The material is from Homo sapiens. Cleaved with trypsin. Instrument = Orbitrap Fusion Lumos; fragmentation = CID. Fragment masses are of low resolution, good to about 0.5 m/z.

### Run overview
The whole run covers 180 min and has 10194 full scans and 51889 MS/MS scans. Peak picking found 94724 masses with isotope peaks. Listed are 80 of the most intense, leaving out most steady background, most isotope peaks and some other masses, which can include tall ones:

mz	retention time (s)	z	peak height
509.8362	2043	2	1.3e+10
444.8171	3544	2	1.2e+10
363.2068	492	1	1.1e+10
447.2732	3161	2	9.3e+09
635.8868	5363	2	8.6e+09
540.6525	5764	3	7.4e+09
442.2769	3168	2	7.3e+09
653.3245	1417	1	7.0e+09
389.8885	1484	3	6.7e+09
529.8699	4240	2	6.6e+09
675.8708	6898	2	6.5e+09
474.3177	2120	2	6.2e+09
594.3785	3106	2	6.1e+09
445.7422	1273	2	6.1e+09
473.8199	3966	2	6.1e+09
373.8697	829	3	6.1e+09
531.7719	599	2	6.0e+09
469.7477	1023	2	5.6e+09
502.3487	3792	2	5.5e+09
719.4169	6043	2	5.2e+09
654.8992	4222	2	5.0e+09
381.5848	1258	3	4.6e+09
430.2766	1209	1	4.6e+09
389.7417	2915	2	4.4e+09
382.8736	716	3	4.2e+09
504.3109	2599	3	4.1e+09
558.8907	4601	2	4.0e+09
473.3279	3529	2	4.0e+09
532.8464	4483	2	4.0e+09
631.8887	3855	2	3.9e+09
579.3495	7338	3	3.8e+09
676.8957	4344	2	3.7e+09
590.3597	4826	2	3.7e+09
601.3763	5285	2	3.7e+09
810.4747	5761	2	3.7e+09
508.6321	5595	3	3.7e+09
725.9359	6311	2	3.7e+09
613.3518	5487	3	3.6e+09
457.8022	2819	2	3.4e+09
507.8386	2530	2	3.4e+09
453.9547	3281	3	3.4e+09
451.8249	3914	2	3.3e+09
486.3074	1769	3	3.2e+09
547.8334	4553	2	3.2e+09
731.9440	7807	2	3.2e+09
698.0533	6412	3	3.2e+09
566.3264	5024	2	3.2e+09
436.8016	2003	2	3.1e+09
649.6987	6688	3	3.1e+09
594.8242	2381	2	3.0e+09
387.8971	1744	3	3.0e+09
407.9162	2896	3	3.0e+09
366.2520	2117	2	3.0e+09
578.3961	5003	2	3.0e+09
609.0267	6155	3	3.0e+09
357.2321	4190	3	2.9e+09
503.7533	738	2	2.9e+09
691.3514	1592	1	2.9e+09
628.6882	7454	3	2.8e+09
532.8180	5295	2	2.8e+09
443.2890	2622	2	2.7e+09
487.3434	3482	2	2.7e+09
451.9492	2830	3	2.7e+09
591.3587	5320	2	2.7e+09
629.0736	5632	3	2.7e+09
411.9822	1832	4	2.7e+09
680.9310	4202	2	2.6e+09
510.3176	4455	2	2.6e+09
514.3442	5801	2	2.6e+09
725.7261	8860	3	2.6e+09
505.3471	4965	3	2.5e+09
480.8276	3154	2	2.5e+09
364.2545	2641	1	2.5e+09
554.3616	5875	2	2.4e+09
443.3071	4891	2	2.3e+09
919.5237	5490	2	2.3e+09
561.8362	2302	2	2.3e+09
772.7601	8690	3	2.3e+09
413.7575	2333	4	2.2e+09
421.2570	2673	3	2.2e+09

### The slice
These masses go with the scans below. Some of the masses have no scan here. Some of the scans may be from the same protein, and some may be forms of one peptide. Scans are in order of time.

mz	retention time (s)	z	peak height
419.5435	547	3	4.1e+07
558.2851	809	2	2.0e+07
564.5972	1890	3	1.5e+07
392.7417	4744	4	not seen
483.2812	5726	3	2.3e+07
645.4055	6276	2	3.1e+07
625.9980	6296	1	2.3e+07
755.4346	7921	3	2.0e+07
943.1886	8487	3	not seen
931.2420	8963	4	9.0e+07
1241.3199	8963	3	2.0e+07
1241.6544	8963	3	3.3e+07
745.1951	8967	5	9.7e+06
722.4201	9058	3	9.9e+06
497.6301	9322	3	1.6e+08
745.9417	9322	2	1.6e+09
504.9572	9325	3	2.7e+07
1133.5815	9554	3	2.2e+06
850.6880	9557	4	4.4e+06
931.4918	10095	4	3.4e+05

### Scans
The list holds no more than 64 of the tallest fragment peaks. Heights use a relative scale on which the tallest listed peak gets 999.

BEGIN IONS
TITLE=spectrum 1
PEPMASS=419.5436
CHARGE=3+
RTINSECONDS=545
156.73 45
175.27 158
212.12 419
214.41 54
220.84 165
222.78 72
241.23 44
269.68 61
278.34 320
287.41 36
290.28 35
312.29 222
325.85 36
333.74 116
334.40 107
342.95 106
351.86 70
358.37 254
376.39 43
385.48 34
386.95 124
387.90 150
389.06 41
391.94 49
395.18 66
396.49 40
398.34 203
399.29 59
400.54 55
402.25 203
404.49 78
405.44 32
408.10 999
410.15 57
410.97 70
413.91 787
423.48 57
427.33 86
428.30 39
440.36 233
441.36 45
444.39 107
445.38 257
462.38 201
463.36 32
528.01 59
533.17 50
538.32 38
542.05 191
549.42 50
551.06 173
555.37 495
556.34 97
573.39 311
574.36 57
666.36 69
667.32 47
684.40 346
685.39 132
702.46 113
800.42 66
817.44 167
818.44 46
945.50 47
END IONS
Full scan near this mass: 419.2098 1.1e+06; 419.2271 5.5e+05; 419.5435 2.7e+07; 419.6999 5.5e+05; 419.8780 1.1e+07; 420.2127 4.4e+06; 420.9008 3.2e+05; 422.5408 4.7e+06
Ions assigned:
175.27  y1
312.29  y2
156.73  y2++
440.36  y3
220.84  y3++
555.37  y4
278.34  y4++
684.40  y5
358.37  b1
445.38  b2
573.39  b3
702.46  b4
351.86  b4++
817.44  b5
945.50  b6
542.05  b7++
538.32  y4-NH3
666.36  y5-H2O
333.74  y5-H2O++
427.33  b2-H2O
800.42  b5-NH3
342.95  y5++ or b4-H2O++
413.91  parent-H2O+++
574.36  b3 iso1
685.39  y5 iso1
818.44  b5 iso1
Top candidate: (tmt)-QSQEDQHR (confident)

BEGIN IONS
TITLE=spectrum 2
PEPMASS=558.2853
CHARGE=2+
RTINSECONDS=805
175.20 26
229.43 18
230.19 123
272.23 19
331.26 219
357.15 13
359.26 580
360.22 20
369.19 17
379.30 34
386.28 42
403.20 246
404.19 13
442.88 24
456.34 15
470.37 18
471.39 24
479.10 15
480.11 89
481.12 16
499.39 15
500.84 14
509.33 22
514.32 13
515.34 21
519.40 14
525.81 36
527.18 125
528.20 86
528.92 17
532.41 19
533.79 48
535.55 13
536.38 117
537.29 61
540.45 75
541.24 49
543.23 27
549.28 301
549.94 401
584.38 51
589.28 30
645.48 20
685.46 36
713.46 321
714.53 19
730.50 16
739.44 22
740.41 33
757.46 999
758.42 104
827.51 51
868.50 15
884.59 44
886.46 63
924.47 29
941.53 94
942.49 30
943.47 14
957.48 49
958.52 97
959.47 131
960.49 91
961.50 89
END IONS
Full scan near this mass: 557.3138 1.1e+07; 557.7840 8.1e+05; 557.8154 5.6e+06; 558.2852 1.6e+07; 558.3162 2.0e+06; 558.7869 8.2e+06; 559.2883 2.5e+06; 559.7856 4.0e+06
Ions assigned:
175.20  y1
403.20  y4
589.28  y6
757.46  y8
379.30  y8++
359.26  b1
527.18  b3
584.38  b4
713.46  b5
827.51  b6
884.59  b7
941.53  b8
386.28  y4-NH3
515.34  y5-NH3
739.44  y8-H2O
740.41  y8-NH3
509.33  b3-H2O
924.47  b8-NH3
331.26  a1
685.46  a5
549.28  parent-H2O++
360.22  b1 iso1
404.19  y4 iso1
714.53  b5 iso1
758.42  y8 iso1
942.49  b8 iso1
Top candidate: (tmt)-EPAGENGGR (confident)

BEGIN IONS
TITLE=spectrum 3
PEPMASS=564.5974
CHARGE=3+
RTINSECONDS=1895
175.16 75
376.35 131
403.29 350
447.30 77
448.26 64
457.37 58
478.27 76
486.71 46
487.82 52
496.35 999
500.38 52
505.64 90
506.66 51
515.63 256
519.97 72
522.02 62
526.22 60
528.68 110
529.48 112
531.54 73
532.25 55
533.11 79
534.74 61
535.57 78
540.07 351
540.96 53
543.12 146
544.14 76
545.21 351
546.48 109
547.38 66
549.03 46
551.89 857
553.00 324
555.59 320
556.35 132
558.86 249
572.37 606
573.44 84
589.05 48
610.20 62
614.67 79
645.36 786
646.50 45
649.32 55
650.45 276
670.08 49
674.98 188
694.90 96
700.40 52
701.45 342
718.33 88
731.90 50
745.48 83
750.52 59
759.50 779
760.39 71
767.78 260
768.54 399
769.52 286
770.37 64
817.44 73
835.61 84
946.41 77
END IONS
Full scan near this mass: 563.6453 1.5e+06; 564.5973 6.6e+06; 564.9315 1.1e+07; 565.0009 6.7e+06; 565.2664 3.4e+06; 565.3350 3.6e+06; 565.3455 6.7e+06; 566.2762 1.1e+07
Ions assigned:
175.16  y1
403.29  y3
540.07  y4
496.35  y8++
674.98  y11++
457.37  b2
572.37  b3
701.45  b4
645.36  b9++
694.90  b10++
759.50  b11++
558.86  parent-H2O+++
540.96  y4 iso1
573.44  b3 iso1
Top candidate: (tmt)-NIDEHANEDVER + a sodium ion in place of a proton (+21.982 Da) (site open) (fairly confident)

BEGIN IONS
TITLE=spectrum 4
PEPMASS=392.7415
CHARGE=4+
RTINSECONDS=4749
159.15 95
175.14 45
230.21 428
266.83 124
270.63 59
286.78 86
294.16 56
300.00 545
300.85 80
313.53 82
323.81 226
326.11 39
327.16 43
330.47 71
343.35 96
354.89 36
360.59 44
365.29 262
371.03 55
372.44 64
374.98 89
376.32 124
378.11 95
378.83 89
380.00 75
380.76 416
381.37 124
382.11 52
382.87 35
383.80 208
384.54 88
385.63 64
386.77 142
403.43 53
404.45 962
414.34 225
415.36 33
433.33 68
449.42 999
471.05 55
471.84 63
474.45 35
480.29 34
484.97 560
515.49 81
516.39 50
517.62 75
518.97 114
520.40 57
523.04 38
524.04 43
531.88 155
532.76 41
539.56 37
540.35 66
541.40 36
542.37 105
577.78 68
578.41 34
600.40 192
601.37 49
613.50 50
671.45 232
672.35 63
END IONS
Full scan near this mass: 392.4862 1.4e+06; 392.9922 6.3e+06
Ions assigned:
376.32  y1
266.83  y2++
380.76  y4++
449.42  y5++
300.00  y5+++
484.97  y6++
613.50  y8++
343.35  b1
414.34  b2
600.40  b3
671.45  b4
518.97  b7++
159.15  W immonium
415.36  b2 iso1
601.37  b3 iso1
672.35  b4 iso1
Top candidate: (tmt)-IAWAHLDRK(tmt) (confident)

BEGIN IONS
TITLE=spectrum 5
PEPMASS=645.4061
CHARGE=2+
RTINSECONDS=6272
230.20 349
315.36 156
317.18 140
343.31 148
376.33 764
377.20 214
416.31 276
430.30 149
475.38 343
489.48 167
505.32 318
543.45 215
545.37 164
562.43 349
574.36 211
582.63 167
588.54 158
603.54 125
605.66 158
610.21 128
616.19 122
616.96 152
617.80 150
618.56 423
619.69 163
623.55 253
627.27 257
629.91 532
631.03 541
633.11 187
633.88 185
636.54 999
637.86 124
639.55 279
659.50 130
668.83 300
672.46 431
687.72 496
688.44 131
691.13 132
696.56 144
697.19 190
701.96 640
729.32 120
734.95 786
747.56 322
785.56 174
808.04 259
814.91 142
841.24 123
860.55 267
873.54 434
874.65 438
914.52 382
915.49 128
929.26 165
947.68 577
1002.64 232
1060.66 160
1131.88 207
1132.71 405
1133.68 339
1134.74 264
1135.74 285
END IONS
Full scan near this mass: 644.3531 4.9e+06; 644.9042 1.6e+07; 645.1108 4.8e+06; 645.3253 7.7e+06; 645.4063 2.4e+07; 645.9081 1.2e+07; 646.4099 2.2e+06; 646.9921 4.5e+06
Ions assigned:
376.33  y1
489.48  y2
618.56  y3
747.56  y4
860.55  y5
947.68  y6
343.31  b1
430.30  b2
543.45  b3
672.46  b4
914.52  b6
315.36  a1
636.54  parent-H2O++
377.20  y1 iso1
619.69  y3 iso1
915.49  b6 iso1
Top candidate: (tmt)-LSLEELK(tmt) (fairly confident); alternatively (tmt)-LSLLEEK(tmt) (doubtful)
Different peptides fit this precursor.

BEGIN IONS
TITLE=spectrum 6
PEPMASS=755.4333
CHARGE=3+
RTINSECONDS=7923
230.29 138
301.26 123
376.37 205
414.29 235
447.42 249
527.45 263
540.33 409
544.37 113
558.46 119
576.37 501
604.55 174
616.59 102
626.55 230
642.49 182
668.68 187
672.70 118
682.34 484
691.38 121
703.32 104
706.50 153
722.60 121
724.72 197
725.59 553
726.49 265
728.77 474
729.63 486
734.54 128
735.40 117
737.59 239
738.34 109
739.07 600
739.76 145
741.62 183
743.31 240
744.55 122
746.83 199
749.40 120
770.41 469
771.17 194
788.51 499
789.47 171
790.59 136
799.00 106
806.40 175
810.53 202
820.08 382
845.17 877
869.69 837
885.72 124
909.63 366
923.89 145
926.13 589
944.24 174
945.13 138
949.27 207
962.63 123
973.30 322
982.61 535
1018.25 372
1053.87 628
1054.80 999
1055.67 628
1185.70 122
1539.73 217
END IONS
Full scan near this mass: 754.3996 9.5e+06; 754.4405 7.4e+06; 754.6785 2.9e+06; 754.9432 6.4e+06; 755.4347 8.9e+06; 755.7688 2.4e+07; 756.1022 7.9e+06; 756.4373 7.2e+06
Ions assigned: no assignments
Top candidate: unassigned

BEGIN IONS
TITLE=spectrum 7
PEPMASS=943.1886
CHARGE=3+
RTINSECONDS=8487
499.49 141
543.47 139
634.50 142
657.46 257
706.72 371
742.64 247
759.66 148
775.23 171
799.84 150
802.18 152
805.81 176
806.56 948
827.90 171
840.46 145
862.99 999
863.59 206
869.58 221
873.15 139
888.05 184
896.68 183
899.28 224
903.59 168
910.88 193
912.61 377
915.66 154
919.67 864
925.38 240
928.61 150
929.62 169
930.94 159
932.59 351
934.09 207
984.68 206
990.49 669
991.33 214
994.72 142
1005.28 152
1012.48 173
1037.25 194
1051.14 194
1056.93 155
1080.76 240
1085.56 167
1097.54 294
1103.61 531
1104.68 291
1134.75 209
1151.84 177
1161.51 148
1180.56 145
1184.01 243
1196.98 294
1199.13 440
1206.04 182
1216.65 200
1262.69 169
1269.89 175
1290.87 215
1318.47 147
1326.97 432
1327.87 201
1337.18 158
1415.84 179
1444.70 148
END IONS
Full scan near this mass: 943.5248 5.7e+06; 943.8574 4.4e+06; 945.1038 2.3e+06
Ions assigned:
775.23  y6
903.59  y7
990.49  y8
1103.61  y9
1216.65  y10
1415.84  y12
915.66  y16++
1056.93  y19++
1097.54  b6
706.72  b9++
742.64  b10++
806.56  b11++
862.99  b12++
919.67  b13++
1199.13  b18++
1262.69  b19++
1326.97  b20++
1085.56  y9-H2O
657.46  b8++ or y5-NH3
991.33  y8 iso1
1104.68  y9 iso1
Top candidate: (tmt)-EK(tmt)PGQVSEVAQLISQTLEQER (confident)

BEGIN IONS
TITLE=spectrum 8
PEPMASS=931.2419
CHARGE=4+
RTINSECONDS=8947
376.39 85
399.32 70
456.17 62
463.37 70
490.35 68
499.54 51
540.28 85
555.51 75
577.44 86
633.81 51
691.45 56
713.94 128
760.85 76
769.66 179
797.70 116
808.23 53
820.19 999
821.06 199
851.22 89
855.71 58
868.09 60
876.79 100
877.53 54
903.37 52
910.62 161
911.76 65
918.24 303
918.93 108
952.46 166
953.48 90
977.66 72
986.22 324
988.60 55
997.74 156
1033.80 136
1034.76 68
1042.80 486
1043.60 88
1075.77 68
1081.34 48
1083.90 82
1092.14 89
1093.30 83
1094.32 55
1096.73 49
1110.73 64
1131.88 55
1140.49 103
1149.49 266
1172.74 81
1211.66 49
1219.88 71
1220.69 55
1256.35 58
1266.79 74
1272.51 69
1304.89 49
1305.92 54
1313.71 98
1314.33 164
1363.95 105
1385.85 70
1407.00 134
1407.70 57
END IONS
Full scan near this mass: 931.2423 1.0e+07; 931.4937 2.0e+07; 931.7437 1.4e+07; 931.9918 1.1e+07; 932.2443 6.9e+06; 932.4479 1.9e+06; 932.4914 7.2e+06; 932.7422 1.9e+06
Ions assigned:
376.39  y1
463.37  y2
577.44  y3
691.45  y4
952.46  y6
1266.79  y9
855.71  y14++
986.22  y16++
1092.14  y18++
1149.49  y19++
1256.35  y21++
1313.71  y22++
1407.00  y24++
555.51  b3
797.70  b5
910.62  b6
997.74  b7
1096.73  b8
1211.66  b9
876.79  b14++
1272.51  b22++
1385.85  b24++
918.24  b15-H2O++
1219.88  b21-H2O++
769.66  y12++ or a5
820.19  y13++ or b13++
1033.80  b17-H2O++ or y17-H2O++
1042.80  y17++ or b17++
911.76  b6 iso1
953.48  y6 iso1
Top candidate: (tmt)-ILVNQLSVDDVNVLTC(cam)ATGTLSNLTC(cam)NNSK(tmt) (confident)

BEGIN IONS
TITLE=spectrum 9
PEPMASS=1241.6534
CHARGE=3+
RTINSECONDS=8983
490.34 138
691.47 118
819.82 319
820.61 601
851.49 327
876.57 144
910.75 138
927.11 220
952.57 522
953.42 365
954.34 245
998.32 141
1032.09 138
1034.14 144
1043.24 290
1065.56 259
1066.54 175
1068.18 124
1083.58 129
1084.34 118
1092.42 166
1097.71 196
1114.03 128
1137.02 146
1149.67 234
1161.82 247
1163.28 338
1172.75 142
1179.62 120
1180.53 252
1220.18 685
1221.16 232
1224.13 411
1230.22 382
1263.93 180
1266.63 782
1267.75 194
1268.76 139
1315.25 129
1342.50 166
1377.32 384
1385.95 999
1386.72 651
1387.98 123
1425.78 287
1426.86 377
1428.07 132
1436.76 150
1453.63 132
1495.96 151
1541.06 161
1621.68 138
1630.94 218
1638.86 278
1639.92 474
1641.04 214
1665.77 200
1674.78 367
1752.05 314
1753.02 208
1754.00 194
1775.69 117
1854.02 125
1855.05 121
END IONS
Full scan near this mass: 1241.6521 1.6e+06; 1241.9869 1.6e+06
Ions assigned:
691.47  y4
851.49  y5
952.57  y6
1065.56  y7
1179.62  y8
1266.63  y9
1638.86  y13
1092.42  y18++
1097.71  b8
1426.86  b11
1639.92  b13
1854.02  b15
1043.24  b17++
1172.75  b20++
1436.76  b25++
1630.94  b28++
1674.78  b29++
1220.18  b21-H2O++
1263.93  b22-H2O++
1377.32  b24-H2O++
953.42  y6 iso1
1066.54  y7 iso1
1267.75  y9 iso1
1641.04  b13 iso1
1855.05  b15 iso1
Top candidate: (tmt)-ILVN(deam)QLSVDDVNVLTC(cam)ATGTLSNLTC(cam)NNSK(tmt) (doubtful); alternatively (tmt)-ILVNQLSVDDVN(deam)VLTC(cam)ATGTLSNLTC(cam)NNSK(tmt) (doubtful); alternatively (tmt)-ILVNQ(deam)LSVDDVNVLTC(cam)ATGTLSNLTC(cam)NNSK(tmt) (doubtful)
Too few site-determining ions to place the modification firmly.

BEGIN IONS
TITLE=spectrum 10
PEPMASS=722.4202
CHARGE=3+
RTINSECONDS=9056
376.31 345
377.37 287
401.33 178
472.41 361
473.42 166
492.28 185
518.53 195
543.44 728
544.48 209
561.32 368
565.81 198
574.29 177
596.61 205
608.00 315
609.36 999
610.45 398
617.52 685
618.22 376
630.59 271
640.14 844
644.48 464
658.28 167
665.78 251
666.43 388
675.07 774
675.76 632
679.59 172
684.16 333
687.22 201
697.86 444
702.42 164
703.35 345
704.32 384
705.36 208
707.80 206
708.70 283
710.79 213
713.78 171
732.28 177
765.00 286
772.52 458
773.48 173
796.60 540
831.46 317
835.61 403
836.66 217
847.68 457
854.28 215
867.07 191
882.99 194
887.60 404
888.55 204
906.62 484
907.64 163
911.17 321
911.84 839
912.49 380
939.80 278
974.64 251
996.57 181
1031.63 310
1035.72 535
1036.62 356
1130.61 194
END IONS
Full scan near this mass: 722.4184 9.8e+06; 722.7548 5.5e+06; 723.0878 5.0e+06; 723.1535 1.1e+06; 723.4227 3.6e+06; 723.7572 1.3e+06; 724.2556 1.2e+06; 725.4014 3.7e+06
Ions assigned:
401.33  y3
472.41  y4
609.36  y5
835.61  y7
906.62  y8
1035.72  y9
518.53  y9++
596.61  y11++
640.14  y12++
697.86  y13++
543.44  b3
644.48  b4
772.52  b5
887.60  b6
974.64  b7
1031.63  b8
1130.61  b9
565.81  b9++
630.59  b10++
665.78  b11++
847.68  b14++
882.99  b15++
939.80  b16++
544.48  b3 iso1
610.45  y5 iso1
773.48  b5 iso1
836.66  y7 iso1
888.55  b6 iso1
907.64  y8 iso1
1036.62  y9 iso1
Top candidate: (tmt)-TLVTQN(deam)SGVEALIHAILR (fairly confident); alternatively (tmt)-TLVTQ(deam)NSGVEALIHAILR (doubtful)
Too few site-determining ions to place the modification firmly.

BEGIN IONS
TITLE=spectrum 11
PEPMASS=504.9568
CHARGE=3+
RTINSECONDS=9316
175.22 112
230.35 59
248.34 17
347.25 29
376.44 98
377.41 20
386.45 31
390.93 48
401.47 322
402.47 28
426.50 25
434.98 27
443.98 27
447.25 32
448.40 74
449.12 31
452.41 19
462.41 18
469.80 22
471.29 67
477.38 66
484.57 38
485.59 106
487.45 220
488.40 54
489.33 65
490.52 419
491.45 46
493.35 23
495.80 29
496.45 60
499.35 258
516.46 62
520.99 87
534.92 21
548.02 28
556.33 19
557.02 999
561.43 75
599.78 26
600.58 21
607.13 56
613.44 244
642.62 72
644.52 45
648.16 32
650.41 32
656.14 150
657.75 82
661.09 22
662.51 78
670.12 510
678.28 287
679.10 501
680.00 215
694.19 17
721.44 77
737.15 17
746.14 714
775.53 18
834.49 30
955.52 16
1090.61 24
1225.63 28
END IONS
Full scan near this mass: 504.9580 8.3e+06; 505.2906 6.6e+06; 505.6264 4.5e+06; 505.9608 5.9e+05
Ions assigned:
175.22  y1
401.47  y3
516.46  y4
426.50  y7++
607.13  y10++
448.40  b2
561.43  b3
662.51  b4
775.53  b5
557.02  b8++
1225.63  b9
613.44  b9++
670.12  b10++
650.41  y5-NH3
721.44  y6-NH3
834.49  y7-NH3
644.52  b4-H2O
490.52  b7-H2O++
548.02  b8-H2O++
661.09  b10-H2O++
402.47  y3 iso1
Top candidate: (tmt)-AFLTLAEDILR with a sodium ion in place of a proton (+21.982 Da); the site is not settled (tentative)

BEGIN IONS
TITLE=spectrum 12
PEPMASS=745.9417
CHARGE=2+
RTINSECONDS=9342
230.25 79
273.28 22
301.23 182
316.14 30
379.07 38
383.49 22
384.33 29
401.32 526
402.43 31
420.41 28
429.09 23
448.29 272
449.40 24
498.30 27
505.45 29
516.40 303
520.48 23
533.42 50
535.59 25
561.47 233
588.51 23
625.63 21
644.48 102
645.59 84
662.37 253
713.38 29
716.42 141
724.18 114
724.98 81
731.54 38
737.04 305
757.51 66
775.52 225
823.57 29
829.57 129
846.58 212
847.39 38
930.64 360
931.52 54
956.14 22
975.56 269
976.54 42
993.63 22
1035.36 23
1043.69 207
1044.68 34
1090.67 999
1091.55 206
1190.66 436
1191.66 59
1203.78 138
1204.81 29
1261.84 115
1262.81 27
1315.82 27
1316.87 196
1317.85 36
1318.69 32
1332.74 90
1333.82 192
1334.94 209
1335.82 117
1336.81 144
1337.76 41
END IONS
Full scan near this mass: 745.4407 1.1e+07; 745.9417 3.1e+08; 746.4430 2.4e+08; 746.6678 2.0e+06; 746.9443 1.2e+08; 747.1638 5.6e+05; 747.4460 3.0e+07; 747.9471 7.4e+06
Ions assigned:
401.32  y3
516.40  y4
716.42  y6
829.57  y7
930.64  y8
1043.69  y9
1190.66  y10
301.23  b1
448.29  b2
561.47  b3
662.37  b4
775.52  b5
846.58  b6
975.56  b7
1090.67  b8
1203.78  b9
1316.87  b10
384.33  y3-NH3
498.30  y4-H2O
644.48  b4-H2O
757.51  b5-H2O
273.28  a1
420.41  a2
533.42  a3
737.04  parent-H2O++
402.43  y3 iso1
449.40  b2 iso1
847.39  b6 iso1
931.52  y8 iso1
976.54  b7 iso1
1044.68  y9 iso1
1091.55  b8 iso1
1191.66  y10 iso1
1204.81  b9 iso1
1317.85  b10 iso1
Top candidate: (tmt)-AFLTLAEDILR (confident)

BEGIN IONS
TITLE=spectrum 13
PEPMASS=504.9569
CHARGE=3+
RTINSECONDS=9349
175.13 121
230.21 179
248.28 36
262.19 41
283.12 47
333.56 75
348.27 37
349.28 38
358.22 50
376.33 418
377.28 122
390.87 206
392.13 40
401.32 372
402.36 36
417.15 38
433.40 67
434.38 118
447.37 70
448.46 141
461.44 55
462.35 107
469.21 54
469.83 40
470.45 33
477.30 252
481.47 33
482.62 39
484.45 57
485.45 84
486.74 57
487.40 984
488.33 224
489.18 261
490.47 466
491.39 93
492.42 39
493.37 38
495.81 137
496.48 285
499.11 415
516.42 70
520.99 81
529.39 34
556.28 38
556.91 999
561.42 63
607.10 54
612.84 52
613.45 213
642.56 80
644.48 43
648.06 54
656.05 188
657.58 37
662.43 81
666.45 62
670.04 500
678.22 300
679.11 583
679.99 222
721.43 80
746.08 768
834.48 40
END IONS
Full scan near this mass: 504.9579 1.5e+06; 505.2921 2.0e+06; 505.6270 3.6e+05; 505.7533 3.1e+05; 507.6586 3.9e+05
Ions assigned:
175.13  y1
401.32  y3
516.42  y4
607.10  y10++
448.46  b2
561.42  b3
662.43  b4
556.91  b8++
613.45  b9++
670.04  b10++
644.48  b4-H2O
490.47  b7-H2O++
402.36  y3 iso1
Top candidate: (tmt)-AFLTLAEDILR, carrying a sodium ion in place of a proton (+21.982 Da) at an undetermined site (tentative)

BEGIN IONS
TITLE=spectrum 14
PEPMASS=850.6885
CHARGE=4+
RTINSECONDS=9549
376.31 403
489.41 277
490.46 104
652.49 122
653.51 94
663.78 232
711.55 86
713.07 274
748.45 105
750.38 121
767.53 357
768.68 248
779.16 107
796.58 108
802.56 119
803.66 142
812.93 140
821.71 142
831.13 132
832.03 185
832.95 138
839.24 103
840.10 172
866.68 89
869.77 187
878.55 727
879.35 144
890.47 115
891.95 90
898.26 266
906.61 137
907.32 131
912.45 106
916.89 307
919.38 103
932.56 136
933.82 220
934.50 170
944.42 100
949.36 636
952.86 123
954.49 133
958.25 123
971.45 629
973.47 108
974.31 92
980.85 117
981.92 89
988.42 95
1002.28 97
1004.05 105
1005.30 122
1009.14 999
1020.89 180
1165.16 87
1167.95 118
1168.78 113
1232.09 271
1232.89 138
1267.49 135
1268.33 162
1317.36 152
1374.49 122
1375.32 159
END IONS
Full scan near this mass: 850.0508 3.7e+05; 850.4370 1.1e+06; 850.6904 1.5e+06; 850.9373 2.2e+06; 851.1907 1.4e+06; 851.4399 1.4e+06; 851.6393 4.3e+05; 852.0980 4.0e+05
Ions assigned:
376.31  y1
489.41  y2
652.49  y3
767.53  y4
866.68  y5
952.86  y15++
988.42  y16++
934.50  b6
869.77  b13++
898.26  b14++
933.82  b15++
1167.95  b19++
1232.09  b20++
1267.49  b21++
1374.49  b23++
490.46  y2 iso1
Top candidate: (tmt)-DVQNTFYDIVAELGAMEHAQAVDYIK(tmt) via the M+1 peak (leaning); alternatively (tmt)-DVQNTFYDIVAELGAMEHAQ(deam)AVDYIK(tmt) (doubtful)
The extra dalton could be deamidation or an isotope peak.

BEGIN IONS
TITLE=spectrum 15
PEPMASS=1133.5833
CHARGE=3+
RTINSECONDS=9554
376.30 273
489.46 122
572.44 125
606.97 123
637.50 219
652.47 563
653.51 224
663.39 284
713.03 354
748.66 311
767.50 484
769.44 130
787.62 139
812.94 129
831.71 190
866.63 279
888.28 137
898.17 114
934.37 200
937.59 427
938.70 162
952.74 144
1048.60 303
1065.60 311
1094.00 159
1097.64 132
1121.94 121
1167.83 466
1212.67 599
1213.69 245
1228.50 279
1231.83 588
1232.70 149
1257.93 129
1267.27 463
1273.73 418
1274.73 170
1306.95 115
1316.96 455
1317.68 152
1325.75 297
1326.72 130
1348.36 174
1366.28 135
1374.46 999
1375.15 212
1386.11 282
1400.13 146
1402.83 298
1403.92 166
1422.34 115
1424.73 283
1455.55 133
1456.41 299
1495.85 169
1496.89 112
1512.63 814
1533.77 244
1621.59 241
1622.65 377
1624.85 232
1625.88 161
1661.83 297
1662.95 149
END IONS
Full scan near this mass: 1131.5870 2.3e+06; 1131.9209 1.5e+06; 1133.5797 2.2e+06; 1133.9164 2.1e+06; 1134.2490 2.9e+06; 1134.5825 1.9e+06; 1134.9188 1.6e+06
Ions assigned:
376.30  y1
489.46  y2
652.47  y3
767.50  y4
866.63  y5
937.59  y6
1065.60  y7
1273.73  y9
637.50  y9++
1402.83  y10
1533.77  y11
1661.83  y13
831.71  y13++
888.28  y14++
952.74  y15++
1094.00  y18++
1306.95  y21++
572.44  b3
1097.64  b7
1212.67  b8
606.97  b8++
1325.75  b9
663.39  b9++
1424.73  b10
713.03  b10++
1495.85  b11
748.66  b11++
1624.85  b12
898.17  b14++
1167.83  b19++
1231.83  b20++
1267.27  b21++
1316.96  b22++
1374.46  b23++
1512.63  b25++
1048.60  y7-NH3
1348.36  y22-H2O++
769.44  b5-H2O
653.51  y3 iso1
938.70  y6 iso1
1213.69  b8 iso1
1274.73  y9 iso1
1326.72  b9 iso1
1403.92  y10 iso1
1496.89  b11 iso1
1625.88  b12 iso1
1662.95  y13 iso1
Top candidate: (tmt)-DVQNTFYDIVAELGAMEHAQAVDYIK(tmt) (confident)

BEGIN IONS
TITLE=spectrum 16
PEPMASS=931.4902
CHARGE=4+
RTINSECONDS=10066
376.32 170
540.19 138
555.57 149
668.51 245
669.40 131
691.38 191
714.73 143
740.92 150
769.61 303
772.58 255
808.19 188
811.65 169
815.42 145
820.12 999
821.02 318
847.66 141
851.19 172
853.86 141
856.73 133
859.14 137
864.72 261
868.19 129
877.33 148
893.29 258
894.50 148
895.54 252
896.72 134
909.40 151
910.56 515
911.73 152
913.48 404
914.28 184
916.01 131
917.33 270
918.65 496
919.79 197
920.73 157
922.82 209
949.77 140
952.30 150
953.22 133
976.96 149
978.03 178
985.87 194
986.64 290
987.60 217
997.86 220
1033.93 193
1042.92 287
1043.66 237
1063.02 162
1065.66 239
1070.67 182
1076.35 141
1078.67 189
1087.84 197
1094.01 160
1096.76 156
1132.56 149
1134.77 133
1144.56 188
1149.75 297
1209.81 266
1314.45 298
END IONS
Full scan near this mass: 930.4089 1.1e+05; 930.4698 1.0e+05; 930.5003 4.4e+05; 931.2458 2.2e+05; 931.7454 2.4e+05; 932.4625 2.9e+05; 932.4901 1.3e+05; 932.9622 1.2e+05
Ions assigned:
376.32  y1
691.38  y4
1065.66  y7
820.12  y13++
1149.75  y19++
1314.45  y22++
555.57  b3
910.56  b6
997.86  b7
1096.76  b8
1078.67  b8-H2O
918.65  b15-H2O++
769.61  y12++ or a5
1042.92  y17++ or b17++
911.73  b6 iso1
Top candidate: (tmt)-ILVNQLSVDDVN(deam)VLTC(cam)ATGTLSNLTC(cam)NNSK(tmt) (tentative); alternatively (tmt)-ILVNQLSVDDVNVLTC(cam)ATGTLSNLTC(cam)NNSK(tmt) via the M+1 peak (doubtful); alternatively (tmt)-ILVNQLSVDDVNVLTC(cam)ATGTLSN(deam)LTC(cam)NNSK(tmt) (doubtful)

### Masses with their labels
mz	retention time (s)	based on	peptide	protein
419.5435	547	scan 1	(tmt)-QSQEDQHR	NGDN
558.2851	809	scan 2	(tmt)-EPAGENGGR	POR
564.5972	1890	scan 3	(tmt)-NIDEHANEDVER with a sodium ion in place of a proton (+21.982 Da) (unlocalised)	RAB10
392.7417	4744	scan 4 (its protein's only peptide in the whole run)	(tmt)-IAWAHLDRK(tmt)	TEFM (rests on one peptide)
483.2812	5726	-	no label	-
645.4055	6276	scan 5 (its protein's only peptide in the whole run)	(tmt)-LSLEELK(tmt)	SLC22A8 (rests on one peptide)
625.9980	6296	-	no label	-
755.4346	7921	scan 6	no label	-
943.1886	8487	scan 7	(tmt)-EK(tmt)PGQVSEVAQLISQTLEQER	PPP1R9A
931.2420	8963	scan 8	(tmt)-ILVNQLSVDDVNVLTC(cam)ATGTLSNLTC(cam)NNSK(tmt)	JUP
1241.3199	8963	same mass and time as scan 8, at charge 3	(tmt)-ILVNQLSVDDVNVLTC(cam)ATGTLSNLTC(cam)NNSK(tmt)	JUP
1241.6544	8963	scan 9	(tmt)-ILVN(deam)QLSVDDVNVLTC(cam)ATGTLSNLTC(cam)NNSK(tmt) (only a guess)	JUP, if the peptide is right
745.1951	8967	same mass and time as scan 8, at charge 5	(tmt)-ILVNQLSVDDVNVLTC(cam)ATGTLSNLTC(cam)NNSK(tmt)	JUP
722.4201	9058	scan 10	(tmt)-TLVTQN(deam)SGVEALIHAILR (site uncertain)	JUP
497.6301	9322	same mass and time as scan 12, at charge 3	(tmt)-AFLTLAEDILR	RAB10
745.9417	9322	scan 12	(tmt)-AFLTLAEDILR	RAB10
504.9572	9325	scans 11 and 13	(tmt)-AFLTLAEDILR plus a sodium ion in place of a proton (+21.982 Da), site not determined (only a guess)	RAB10, if the peptide is right
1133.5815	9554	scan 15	(tmt)-DVQNTFYDIVAELGAMEHAQAVDYIK(tmt)	POR
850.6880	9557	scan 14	(tmt)-DVQNTFYDIVAELGAMEHAQAVDYIK(tmt) via the M+1 peak (uncertain)	POR
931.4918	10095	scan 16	(tmt)-ILVNQLSVDDVN(deam)VLTC(cam)ATGTLSNLTC(cam)NNSK(tmt) (modification uncertain)	JUP

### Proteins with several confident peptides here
- Scans 2, 14 and 15: 2 peptides of NADPH--cytochrome P450 reductase (POR, P16435). These scans cover residues 498-506 and 638-663 of its 677 residues.
- Scans 3 and 12: 2 peptides of Ras-related protein Rab-10 (RAB10, P61026). These scans cover residues 106-117 and 162-172 of its 200 residues. Scans 11 and 13 may belong here too.
- Scans 8, 10 and 16: 2 peptides of Junction plakoglobin (JUP, P14923). These scans cover residues 395-424 and 427-444 of its 745 residues. Scan 9 may belong here too.